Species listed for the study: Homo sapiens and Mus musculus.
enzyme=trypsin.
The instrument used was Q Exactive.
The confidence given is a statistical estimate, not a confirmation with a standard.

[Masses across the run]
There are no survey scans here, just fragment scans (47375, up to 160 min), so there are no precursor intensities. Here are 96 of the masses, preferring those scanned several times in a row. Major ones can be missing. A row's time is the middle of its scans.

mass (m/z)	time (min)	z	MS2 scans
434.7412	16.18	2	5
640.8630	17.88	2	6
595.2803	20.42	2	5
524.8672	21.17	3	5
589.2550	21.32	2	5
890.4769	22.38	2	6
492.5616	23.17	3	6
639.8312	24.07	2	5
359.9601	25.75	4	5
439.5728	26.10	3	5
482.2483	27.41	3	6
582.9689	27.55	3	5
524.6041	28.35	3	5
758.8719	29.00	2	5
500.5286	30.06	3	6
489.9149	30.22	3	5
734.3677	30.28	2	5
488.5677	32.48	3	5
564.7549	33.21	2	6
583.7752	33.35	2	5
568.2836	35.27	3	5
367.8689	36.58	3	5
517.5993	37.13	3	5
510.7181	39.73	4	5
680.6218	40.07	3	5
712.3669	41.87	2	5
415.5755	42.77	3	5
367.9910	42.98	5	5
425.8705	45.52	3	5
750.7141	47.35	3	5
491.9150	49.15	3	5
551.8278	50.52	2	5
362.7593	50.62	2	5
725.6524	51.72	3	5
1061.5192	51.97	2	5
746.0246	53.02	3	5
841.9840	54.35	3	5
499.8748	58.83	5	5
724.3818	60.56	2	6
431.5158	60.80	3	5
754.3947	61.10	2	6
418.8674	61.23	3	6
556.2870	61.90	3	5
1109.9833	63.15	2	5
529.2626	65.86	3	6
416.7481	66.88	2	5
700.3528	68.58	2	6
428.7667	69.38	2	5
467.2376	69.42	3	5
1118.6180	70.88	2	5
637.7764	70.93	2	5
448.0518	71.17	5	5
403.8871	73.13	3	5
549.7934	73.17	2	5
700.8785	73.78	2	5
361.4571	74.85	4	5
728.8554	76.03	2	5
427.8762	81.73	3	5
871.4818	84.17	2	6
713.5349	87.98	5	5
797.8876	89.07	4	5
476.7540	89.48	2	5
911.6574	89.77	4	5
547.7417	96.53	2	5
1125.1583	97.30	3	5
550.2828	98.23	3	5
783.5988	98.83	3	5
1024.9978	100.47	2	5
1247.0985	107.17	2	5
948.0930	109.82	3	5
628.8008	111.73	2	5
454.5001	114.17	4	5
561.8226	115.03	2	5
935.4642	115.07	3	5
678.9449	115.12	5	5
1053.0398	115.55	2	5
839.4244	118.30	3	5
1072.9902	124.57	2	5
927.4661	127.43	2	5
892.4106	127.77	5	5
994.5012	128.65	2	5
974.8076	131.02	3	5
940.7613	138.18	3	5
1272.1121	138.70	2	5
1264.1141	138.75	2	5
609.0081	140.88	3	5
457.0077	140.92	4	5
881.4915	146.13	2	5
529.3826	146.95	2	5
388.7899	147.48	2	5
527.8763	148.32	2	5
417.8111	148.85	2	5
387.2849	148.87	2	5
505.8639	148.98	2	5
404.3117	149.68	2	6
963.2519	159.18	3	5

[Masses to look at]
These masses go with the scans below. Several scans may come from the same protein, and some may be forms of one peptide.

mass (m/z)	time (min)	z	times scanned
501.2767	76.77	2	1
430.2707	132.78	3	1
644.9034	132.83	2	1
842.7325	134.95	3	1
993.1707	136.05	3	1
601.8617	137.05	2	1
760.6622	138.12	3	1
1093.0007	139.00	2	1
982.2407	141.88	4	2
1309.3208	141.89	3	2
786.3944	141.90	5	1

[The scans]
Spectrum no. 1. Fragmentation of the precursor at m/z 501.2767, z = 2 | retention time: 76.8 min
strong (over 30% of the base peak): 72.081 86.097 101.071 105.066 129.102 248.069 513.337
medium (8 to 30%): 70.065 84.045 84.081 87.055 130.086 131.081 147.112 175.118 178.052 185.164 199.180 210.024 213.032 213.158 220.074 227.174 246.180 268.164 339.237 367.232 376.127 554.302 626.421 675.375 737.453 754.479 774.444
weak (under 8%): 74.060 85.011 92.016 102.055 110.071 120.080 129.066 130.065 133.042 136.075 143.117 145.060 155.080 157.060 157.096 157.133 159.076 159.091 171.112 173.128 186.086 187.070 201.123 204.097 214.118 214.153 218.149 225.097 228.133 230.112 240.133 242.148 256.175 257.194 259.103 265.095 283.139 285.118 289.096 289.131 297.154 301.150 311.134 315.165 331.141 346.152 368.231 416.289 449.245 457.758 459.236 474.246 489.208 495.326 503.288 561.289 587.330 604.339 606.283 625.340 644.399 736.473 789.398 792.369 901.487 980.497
Peak labels: 147.112: y1 +K, 246.180: y2 +V, 416.289: y4 +GL, 513.337: y5 +P, 626.421: y6 +I, 754.479: y7 +Q, 457.758: y8++ +C(cam), 248.069: b2 +SC(cam), 376.127: b3 +Q, 489.208: b4 +I, 129.102: y1-H2O, 130.086: y1-NH3, 737.453: y7-NH3, 449.245: y8-NH3++, 220.074: a2, 268.164: internal IPG, 367.232: internal PGLV, 70.065: P immonium, 72.081: V immonium, 84.045: Q-NH3 immonium, 84.081: K-NH3 immonium, 86.097: L/I immonium, 101.071: Q immonium, 133.042: C(cam) immonium
Suggested sequence: SC(cam)QIPGLVK
Confidence in the match: very strong
Source protein: Clustered mitochondria protein homolog (Cluh, Q5SW19, Mus musculus)

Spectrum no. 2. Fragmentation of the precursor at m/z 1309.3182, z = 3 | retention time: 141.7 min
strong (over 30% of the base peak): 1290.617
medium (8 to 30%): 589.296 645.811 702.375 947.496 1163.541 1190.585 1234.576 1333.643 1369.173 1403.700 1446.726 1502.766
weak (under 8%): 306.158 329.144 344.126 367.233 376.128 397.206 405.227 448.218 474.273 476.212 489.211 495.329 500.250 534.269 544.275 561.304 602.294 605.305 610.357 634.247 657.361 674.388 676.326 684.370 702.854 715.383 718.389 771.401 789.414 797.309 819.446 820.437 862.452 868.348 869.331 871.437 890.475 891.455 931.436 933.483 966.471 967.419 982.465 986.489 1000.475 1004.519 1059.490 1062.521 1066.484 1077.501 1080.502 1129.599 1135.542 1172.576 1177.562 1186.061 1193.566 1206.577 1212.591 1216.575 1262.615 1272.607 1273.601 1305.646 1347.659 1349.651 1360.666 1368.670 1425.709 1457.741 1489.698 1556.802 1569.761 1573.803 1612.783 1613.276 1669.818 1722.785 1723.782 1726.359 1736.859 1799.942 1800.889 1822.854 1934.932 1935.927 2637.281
Peak labels: 306.158: y2 +MR, 405.227: y3 +V, 534.269: y4 +E, 605.305: y5 +A, 718.389: y6 +L, 890.475: y8 +AT, 947.496: y9 +G, 1062.521: y10 +D, 1193.566: y11 +M, 1290.617: y12 +P, 645.811: y12++, 1403.700: y13 +L, 1502.766: y14 +V, 1573.803: y15 +A, 1736.859: y16 +Y, 1368.670: y25++, 1612.783: y29++, 329.144: b4, 476.212: b5 +F, 589.296: b6 +L, 702.375: b7 +L, 789.414: b8 +S, 1077.501: b10 +C(cam)Q, 1190.585: b11 +I, 1457.741: b14 +PGL, 1556.802: b15 +V, 1799.942: b17 +KD, 1272.607: y12-H2O, 684.370: b7-H2O, 771.401: b8-H2O, 931.436: b9-H2O, 1059.490: b10-H2O, 1172.576: b11-H2O, 448.218: a5, 561.304: a6, 674.388: a7, 344.126: internal PMD, 367.233: internal PGLV, 376.128: internal SC(cam)Q, 489.211: internal LSC(cam)Q, 495.329: internal PGLVK, 610.357: internal PGLVKD, 1273.601: y12-H2O isotope, 1369.173: y25++ isotope, 1613.276: y29++ isotope
Suggested sequence: DAAAFLLSC(cam)QIPGLVKDC(cam)TEYAVLPMDGATLAEVMR
Confidence in the match: very strong
Source protein: Clustered mitochondria protein homolog (Cluh, Q5SW19, Mus musculus)

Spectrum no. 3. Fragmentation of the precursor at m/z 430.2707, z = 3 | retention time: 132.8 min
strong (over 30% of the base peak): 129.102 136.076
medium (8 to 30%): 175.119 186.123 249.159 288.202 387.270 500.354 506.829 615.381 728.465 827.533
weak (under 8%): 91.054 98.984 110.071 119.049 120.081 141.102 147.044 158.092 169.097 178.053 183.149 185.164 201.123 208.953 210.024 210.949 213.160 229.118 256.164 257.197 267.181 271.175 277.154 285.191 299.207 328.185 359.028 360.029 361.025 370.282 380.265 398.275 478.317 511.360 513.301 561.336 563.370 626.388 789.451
Peak labels: 175.119: y1 +R, 288.202: y2 +L, 387.270: y3 +V, 500.354: y4 +L, 615.381: y5 +D, 728.465: y6 +L, 827.533: y7 +V, 478.317: y8++ +K, 506.829: y9++ +G, 563.370: y10++ +L, 277.154: b2 +YL, 561.336: b5 +GKV, 789.451: b7 +LD, 158.092: y1-NH3, 271.175: y2-NH3, 249.159: a2, 185.164: internal VL-CO, 186.123: internal GK, 201.123: internal LD-CO, 213.160: internal VL, 229.118: internal LD, 285.191: internal GKV, 299.207: internal LGK, 328.185: internal VLD, 398.275: internal LGKV, 136.076: Y immonium
Suggested sequence: YLGKVLDLVLR
Confidence in the match: very strong
Source protein: Clustered mitochondria protein homolog (Cluh, Q5SW19, Mus musculus)

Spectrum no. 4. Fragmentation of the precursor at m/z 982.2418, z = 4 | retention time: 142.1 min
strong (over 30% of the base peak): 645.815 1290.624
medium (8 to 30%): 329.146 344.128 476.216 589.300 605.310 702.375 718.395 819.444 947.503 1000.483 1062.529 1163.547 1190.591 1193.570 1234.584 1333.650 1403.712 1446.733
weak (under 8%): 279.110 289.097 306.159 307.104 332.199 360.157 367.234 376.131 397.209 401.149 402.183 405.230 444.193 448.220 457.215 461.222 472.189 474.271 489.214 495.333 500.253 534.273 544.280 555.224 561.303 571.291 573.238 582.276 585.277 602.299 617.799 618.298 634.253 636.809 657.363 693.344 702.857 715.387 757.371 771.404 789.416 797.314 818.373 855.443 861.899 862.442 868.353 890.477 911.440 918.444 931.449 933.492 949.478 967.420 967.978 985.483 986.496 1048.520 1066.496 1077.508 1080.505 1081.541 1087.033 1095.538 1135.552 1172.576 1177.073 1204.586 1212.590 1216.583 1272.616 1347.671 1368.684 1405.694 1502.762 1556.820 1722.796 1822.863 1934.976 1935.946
Same neutral mass as scan 2, at another charge and at about the same time. The peaks in common include that scan's y8, y9, y10, y11, y12, y12++, y13 and y25++.
Peak labels: 306.159: y2 +MR, 405.230: y3 +V, 534.273: y4 +E, 605.310: y5 +A, 718.395: y6 +L, 819.444: y7 +T, 890.477: y8 +A, 947.503: y9 +G, 1062.529: y10 +D, 1193.570: y11 +M, 1290.624: y12 +P, 645.815: y12++, 1403.712: y13 +L, 1368.684: y25++, 329.146: b4, 476.216: b5 +F, 589.300: b6 +L, 789.416: b8 +LS, 1077.508: b10 +C(cam)Q, 1190.591: b11 +I, 1556.820: b15, 1095.538: b20++, 1177.073: b21++ +Y, 1212.590: b22++ +A, 1272.616: y12-H2O, 636.809: y12-H2O++, 571.291: b6-H2O, 771.404: b8-H2O, 1172.576: b11-H2O, 1087.033: b20-NH3++, 448.220: a5, 561.303: a6, 289.097: internal C(cam)Q, 332.199: internal AFL, 344.128: internal PMD, 360.157: internal EVM, 367.234: internal PGLV, 376.131: internal SC(cam)Q, 401.149: internal PMDG, 402.183: internal C(cam)QI, 457.215: internal LPMD, 472.189: internal PMDGA, 489.214: internal LSC(cam)Q, 495.333: internal PGLVK, 573.238: internal PMDGAT
Suggested sequence: DAAAFLLSC(cam)QIPGLVKDC(cam)TEYAVLPMDGATLAEVMR
Confidence in the match: strong
Source protein: Clustered mitochondria protein homolog (Cluh, Q5SW19, Mus musculus)

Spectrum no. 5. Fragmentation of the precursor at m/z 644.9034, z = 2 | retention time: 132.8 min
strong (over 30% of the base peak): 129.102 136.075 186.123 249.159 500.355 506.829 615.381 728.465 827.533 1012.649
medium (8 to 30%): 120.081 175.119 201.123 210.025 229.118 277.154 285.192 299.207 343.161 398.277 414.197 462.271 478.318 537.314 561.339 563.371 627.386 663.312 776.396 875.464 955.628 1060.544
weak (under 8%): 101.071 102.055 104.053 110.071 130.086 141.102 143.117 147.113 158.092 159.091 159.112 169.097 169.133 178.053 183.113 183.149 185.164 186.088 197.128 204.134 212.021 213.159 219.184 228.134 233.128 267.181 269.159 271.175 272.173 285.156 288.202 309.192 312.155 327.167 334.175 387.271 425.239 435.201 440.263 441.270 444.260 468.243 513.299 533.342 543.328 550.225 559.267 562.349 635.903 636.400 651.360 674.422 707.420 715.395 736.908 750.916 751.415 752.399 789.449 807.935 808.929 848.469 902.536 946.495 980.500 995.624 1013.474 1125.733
The same neutral mass as scan 3, at another charge and at about the same time. The peaks in common include that scan's y3, y4, y5, y6, y7, y8++, y9++ and y10++.
Peak labels: 175.119: y1 +R, 288.202: y2 +L, 387.271: y3 +V, 500.355: y4 +L, 615.381: y5 +D, 728.465: y6 +L, 827.533: y7 +V, 955.628: y8 +K, 478.318: y8++, 1012.649: y9 +G, 506.829: y9++, 1125.733: y10 +L, 563.371: y10++, 277.154: b2 +YL, 334.175: b3 +G, 462.271: b4 +K, 561.339: b5 +V, 674.422: b6 +L, 789.449: b7 +D, 902.536: b8 +L, 158.092: y1-NH3, 271.175: y2-NH3, 995.624: y9-NH3, 444.260: b4-H2O, 543.328: b5-H2O, 249.159: a2, 533.342: a5, 635.903: prec-H2O++, 185.164: internal VL-CO, 186.123: internal GK, 201.123: internal LD-CO, 213.159: internal VL, 229.118: internal LD, 285.192: internal GKV, 299.207: internal LGK, 398.277: internal LGKV, 441.270: internal VLDL, 136.075: Y immonium, 636.400: prec-H2O++ isotope
Suggested sequence: YLGKVLDLVLR
Confidence in the match: very strong
Source protein: Clustered mitochondria protein homolog (Cluh, Q5SW19, Mus musculus)

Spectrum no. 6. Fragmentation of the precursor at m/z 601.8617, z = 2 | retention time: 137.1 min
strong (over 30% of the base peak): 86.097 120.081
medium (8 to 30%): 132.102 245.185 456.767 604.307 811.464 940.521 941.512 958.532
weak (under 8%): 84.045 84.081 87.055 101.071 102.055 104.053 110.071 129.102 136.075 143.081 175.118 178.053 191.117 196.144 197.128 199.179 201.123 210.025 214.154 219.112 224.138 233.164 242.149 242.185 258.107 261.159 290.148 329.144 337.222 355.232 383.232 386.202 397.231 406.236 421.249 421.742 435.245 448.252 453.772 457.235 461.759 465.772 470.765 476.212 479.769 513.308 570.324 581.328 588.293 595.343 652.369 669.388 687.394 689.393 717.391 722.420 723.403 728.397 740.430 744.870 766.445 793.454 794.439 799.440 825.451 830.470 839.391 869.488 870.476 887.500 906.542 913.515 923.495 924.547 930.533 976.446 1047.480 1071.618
Peak labels: 132.102: y1 +L, 245.185: y2 +L, 242.149: b2 +QL, 355.232: b3 +L, 669.388: b6 +KDA, 740.430: b7 +A, 811.464: b8 +A, 406.236: b8++, 958.532: b9 +F, 479.769: b9++, 1071.618: b10 +L, 830.470: y8-H2O, 224.138: b2-H2O, 337.222: b3-H2O, 581.328: b5-NH3, 652.369: b6-NH3, 722.420: b7-H2O, 723.403: b7-NH3, 793.454: b8-H2O, 794.439: b8-NH3, 397.231: b8-H2O++, 940.521: b9-H2O, 941.512: b9-NH3, 470.765: b9-H2O++, 101.071: a1, 214.154: a2, 930.533: a9, 143.081: internal AA, 191.117: internal AF-CO, 219.112: internal AF, 233.164: internal FL-CO, 242.185: internal LK, 258.107: internal DAA, 261.159: internal FL, 290.148: internal AAF, 329.144: internal DAAA, 386.202: internal KDAA, 84.045: Q-NH3 immonium, 84.081: K-NH3 immonium, 86.097: L/I immonium, 120.081: F immonium
Suggested sequence: QLLKDAAAFLL
Confidence in the match: very strong
Source protein: Clustered mitochondria protein homolog (Cluh, Q5SW19, Mus musculus)

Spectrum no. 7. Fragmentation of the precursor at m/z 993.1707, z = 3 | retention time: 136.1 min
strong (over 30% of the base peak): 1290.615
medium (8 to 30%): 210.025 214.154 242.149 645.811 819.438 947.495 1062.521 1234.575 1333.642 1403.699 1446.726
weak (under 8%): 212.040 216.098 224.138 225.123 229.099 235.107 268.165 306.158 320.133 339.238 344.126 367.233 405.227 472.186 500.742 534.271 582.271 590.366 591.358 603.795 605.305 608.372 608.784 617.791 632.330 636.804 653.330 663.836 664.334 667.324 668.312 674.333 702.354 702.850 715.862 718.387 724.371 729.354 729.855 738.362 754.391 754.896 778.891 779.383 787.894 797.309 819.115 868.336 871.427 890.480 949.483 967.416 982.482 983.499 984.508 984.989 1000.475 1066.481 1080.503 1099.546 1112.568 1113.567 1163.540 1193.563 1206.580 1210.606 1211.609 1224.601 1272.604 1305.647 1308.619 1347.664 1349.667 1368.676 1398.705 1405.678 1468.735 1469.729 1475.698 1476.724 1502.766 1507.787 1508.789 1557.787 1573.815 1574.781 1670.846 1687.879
Against scan 2, this peptide measures about 948.44 Da lighter. Recurring here: scan 2's y10, y11, y12, y12++, y13, y14, y15 and y25++. Shifted by that mass: scan 2's b11 to 242.149 (b2 here), b15 to 608.372 (b6 here).
Peak labels: 306.158: y2 +MR, 405.227: y3 +V, 534.271: y4 +E, 605.305: y5 +A, 718.387: y6 +L, 819.438: y7 +T, 890.480: y8 +A, 947.495: y9 +G, 1062.521: y10 +D, 1193.563: y11 +M, 1290.615: y12 +P, 645.811: y12++, 1403.699: y13 +L, 702.354: y13++, 1502.766: y14 +V, 1573.815: y15 +A, 1368.676: y25++, 242.149: b2 +QI, 608.372: b6, 1112.568: b10, 702.850: b12++ +EY, 1475.698: b13 +A, 738.362: b13++, 1574.781: b14 +V, 787.894: b14++, 1687.879: b15 +L, 1272.604: y12-H2O, 636.804: y12-H2O++, 224.138: b2-H2O, 225.123: b2-NH3, 590.366: b6-H2O, 1224.601: b11-NH3, 729.354: b13-H2O++, 729.855: b13-NH3++, 778.891: b14-H2O++, 779.383: b14-NH3++, 1670.846: b15-NH3, 949.483: b17-H2O++, 214.154: a2, 229.099: internal PM, 235.107: internal YA, 268.165: internal IPG, 344.126: internal PMD, 367.233: internal PGLV, 472.186: internal PMDGA, 1113.567: b10 isotope
Suggested sequence: QIPGLVKDC(cam)TEYAVLPMDGATLAEVMR
Confidence in the match: very strong
Source protein: Clustered mitochondria protein homolog (Cluh, Q5SW19, Mus musculus)

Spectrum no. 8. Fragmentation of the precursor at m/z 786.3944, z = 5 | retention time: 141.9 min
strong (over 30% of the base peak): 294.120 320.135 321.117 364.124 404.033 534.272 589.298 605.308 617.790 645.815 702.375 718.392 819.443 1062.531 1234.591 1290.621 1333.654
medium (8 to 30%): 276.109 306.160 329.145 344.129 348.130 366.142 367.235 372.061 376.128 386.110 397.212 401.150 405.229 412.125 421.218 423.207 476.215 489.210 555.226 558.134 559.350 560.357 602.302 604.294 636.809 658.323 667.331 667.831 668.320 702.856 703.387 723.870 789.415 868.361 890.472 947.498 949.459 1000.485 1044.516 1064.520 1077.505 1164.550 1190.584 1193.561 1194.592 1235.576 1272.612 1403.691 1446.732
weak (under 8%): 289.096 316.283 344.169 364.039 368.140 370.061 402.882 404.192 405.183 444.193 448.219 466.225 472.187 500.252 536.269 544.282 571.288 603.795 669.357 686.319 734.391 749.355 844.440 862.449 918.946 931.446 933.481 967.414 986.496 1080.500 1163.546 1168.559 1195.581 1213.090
Peak labels: 306.160: y2 +MR, 405.229: y3 +V, 534.272: y4 +E, 605.308: y5 +A, 718.392: y6 +L, 819.443: y7 +T, 890.472: y8 +A, 947.498: y9 +G, 1062.531: y10 +D, 1193.561: y11 +M, 1290.621: y12 +P, 645.815: y12++, 1403.691: y13 +L, 329.145: b4, 476.215: b5 +F, 589.298: b6 +L, 702.375: b7 +L, 789.415: b8 +S, 949.459: b9 +C(cam), 1077.505: b10 +Q, 1190.584: b11 +I, 1044.516: y10-H2O, 1272.612: y12-H2O, 636.809: y12-H2O++, 571.288: b6-H2O, 931.446: b9-H2O, 1168.559: b21-NH3++, 448.219: a5, 289.096: internal C(cam)Q, 344.129: internal PMD, 367.235: internal PGLV, 376.128: internal SC(cam)Q, 401.150: internal PMDG, 472.187: internal PMDGA, 489.210: internal LSC(cam)Q
Suggested sequence: DAAAFLLSC(cam)QIPGLVKDC(cam)TEYAVLPMDGATLAEVMR picked at isotope +2
Confidence in the match: very strong
Source protein: Clustered mitochondria protein homolog (Cluh, Q5SW19, Mus musculus)

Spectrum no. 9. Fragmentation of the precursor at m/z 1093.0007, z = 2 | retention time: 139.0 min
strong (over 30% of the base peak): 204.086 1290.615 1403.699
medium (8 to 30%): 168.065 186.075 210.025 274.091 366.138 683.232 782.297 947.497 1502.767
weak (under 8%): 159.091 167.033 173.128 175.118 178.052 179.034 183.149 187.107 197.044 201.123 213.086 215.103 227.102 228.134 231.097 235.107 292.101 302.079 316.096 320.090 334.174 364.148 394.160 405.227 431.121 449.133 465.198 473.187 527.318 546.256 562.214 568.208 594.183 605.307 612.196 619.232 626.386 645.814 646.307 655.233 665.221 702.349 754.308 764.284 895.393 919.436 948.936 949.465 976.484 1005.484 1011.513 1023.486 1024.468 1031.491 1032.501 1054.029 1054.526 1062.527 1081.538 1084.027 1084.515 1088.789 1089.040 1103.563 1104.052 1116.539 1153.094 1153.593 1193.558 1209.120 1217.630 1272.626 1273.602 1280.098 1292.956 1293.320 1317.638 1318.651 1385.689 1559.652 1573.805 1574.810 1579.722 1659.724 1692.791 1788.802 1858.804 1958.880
Relative to scan 7, this peptide measures about 792.50 Da lighter. Shared peaks include scan 7's y10, y11, y12, y12++, y13, y13++, y14 and y15. Shifted by that mass: scan 7's b15 to 895.393 (b8 here).
Peak labels: 175.118: y1 +R, 405.227: y3 +VM, 605.307: y5 +AE, 947.497: y9, 1062.527: y10 +D, 1193.558: y11 +M, 1290.615: y12 +P, 645.814: y12++, 1403.699: y13 +L, 702.349: y13++, 1502.767: y14 +V, 1573.805: y15 +A, 320.090: b3 +DCT, 449.133: b4 +E, 612.196: b5 +Y, 683.232: b6 +A, 782.297: b7 +V, 895.393: b8 +L, 1385.689: y13-H2O, 302.079: b3-H2O, 431.121: b4-H2O, 594.183: b5-H2O, 665.221: b6-H2O, 764.284: b7-H2O, 754.308: a7, 213.086: internal TE-H2O, 231.097: internal TE, 235.107: internal YA, 334.174: internal YAV, 364.148: internal EYA, 394.160: internal TEY, 465.198: internal TEYA, 1574.810: y15 isotope
Suggested sequence: DCTEYAVLPMDGATLAEVMR
Confidence in the match: very strong
Source protein: Clustered mitochondria protein homolog (Cluh, Q5SW19, Mus musculus)

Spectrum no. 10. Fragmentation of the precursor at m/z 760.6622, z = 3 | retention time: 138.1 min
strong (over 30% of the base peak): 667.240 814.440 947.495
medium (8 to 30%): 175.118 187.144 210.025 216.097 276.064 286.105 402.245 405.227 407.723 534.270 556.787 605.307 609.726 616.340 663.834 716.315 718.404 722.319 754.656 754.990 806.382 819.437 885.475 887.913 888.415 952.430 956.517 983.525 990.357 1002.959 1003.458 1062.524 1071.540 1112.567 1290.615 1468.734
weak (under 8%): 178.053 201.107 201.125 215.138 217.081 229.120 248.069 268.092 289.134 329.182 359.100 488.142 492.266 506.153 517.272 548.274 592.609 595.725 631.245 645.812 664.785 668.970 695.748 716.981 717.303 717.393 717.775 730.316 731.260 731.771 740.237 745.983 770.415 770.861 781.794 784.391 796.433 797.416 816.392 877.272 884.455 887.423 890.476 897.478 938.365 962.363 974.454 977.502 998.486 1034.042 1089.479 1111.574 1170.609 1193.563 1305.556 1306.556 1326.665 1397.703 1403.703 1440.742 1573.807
Peak labels: nothing assigned
Suggested sequence: unknown

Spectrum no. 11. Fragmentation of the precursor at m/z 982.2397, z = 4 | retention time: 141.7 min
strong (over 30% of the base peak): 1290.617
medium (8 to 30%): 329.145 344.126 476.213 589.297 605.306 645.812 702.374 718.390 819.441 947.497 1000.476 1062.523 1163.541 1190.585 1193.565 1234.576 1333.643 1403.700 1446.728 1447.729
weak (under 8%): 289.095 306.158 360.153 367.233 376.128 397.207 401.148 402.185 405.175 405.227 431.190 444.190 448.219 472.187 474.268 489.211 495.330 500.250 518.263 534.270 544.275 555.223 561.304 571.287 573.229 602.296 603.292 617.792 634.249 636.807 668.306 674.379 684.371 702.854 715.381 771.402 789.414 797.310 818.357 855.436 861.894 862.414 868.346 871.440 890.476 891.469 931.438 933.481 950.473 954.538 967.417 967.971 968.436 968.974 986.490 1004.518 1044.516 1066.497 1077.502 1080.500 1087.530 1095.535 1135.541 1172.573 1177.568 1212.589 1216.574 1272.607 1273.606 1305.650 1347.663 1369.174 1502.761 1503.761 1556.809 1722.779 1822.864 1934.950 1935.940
Same neutral mass as scan 2, in a different charge state and at about the same time. Shared peaks include that scan's y8, y9, y10, y11, y12, y12++, y13 and y14.
Peak labels: 306.158: y2 +MR, 405.227: y3 +V, 534.270: y4 +E, 605.306: y5 +A, 718.390: y6 +L, 819.441: y7 +T, 890.476: y8 +A, 947.497: y9 +G, 1062.523: y10 +D, 1193.565: y11 +M, 1290.617: y12 +P, 645.812: y12++, 1403.700: y13 +L, 1502.761: y14 +V, 950.473: y26+++, 329.145: b4, 476.213: b5 +F, 589.297: b6 +L, 789.414: b8 +LS, 1077.502: b10 +C(cam)Q, 1190.585: b11 +I, 1556.809: b15, 1095.535: b20++, 1212.589: b22++ +YA, 1044.516: y10-H2O, 1272.607: y12-H2O, 636.807: y12-H2O++, 571.287: b6-H2O, 684.371: b7-H2O, 771.402: b8-H2O, 931.438: b9-H2O, 1172.573: b11-H2O, 891.469: b17-H2O++, 448.219: a5, 561.304: a6, 289.095: internal C(cam)Q, 344.126: internal PMD, 367.233: internal PGLV, 376.128: internal SC(cam)Q, 401.148: internal PMDG, 472.187: internal PMDGA, 489.211: internal LSC(cam)Q, 495.330: internal PGLVK, 573.229: internal PMDGAT, 1273.606: y12-H2O isotope, 1503.761: y14 isotope
Suggested sequence: DAAAFLLSC(cam)QIPGLVKDC(cam)TEYAVLPMDGATLAEVMR
Confidence in the match: very strong
Source protein: Clustered mitochondria protein homolog (Cluh, Q5SW19, Mus musculus)

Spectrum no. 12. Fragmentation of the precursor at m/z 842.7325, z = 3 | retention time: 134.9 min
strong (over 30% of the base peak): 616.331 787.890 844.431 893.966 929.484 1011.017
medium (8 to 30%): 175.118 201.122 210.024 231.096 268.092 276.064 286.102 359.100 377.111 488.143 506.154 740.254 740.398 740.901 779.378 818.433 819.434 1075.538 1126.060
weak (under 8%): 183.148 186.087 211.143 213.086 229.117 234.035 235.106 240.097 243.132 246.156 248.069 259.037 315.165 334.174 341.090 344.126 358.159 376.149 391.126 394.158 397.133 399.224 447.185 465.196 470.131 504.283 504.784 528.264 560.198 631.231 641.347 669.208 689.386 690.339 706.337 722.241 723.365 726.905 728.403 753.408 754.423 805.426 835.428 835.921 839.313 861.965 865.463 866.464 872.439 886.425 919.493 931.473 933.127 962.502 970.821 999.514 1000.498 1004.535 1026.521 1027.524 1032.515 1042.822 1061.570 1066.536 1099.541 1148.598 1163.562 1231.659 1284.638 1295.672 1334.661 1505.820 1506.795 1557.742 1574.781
Peak labels: 175.118: y1 +R, 689.386: y5, 818.433: y6 +E, 1231.659: y11, 616.331: y11++, 1574.781: y14 +PMD, 787.890: y14++, 844.431: y15++ +L, 893.966: y16++ +V, 929.484: y17++ +A, 1011.017: y18++ +Y, 1075.538: y19++ +E, 1126.060: y20++ +T, 276.064: b2 +DC(cam), 377.111: b3 +T, 506.154: b4 +E, 740.254: b6 +YA, 872.439: y7-NH3, 1557.742: y14-NH3, 779.378: y14-NH3++, 835.428: y15-H2O++, 835.921: y15-NH3++, 1066.536: y19-H2O++, 359.100: b3-H2O, 488.143: b4-H2O, 722.241: b6-H2O, 248.069: a2, 183.148: internal LP-CO, 201.122: internal EV-CO, 211.143: internal LP, 213.086: internal TE-H2O, 229.117: internal EV, 231.096: internal TE, 235.106: internal YA, 334.174: internal YAV, 344.126: internal PMD, 376.149: internal TEY-H2O, 391.126: internal C(cam)TE, 394.158: internal TEY, 465.196: internal TEYA
Suggested sequence: DC(cam)TEYAVLPMDGATLAEVMRQR
Confidence in the match: very strong
Source protein: Clustered mitochondria protein homolog (Cluh, Q5SW19, Mus musculus)

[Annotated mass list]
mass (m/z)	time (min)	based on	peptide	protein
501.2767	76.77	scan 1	SC(cam)QIPGLVK	Cluh
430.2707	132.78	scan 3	YLGKVLDLVLR	Cluh
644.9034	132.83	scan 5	YLGKVLDLVLR	Cluh
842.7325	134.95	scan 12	DC(cam)TEYAVLPMDGATLAEVMRQR	Cluh
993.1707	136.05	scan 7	QIPGLVKDC(cam)TEYAVLPMDGATLAEVMR	Cluh
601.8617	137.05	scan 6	QLLKDAAAFLL	Cluh
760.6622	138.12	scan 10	unlabelled	-
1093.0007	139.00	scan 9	DCTEYAVLPMDGATLAEVMR	Cluh
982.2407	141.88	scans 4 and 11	DAAAFLLSC(cam)QIPGLVKDC(cam)TEYAVLPMDGATLAEVMR	Cluh
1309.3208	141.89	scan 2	DAAAFLLSC(cam)QIPGLVKDC(cam)TEYAVLPMDGATLAEVMR	Cluh
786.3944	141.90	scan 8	DAAAFLLSC(cam)QIPGLVKDC(cam)TEYAVLPMDGATLAEVMR picked at isotope +2	Cluh

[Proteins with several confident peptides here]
- Scans 1, 2, 3, 4, 5, 6, 7, 8, 9, 11 and 12: 7 peptides of Clustered mitochondria protein homolog (Cluh, Q5SW19, Mus musculus). These scans cover residues 743-784 and 790-800 of its 1315 residues.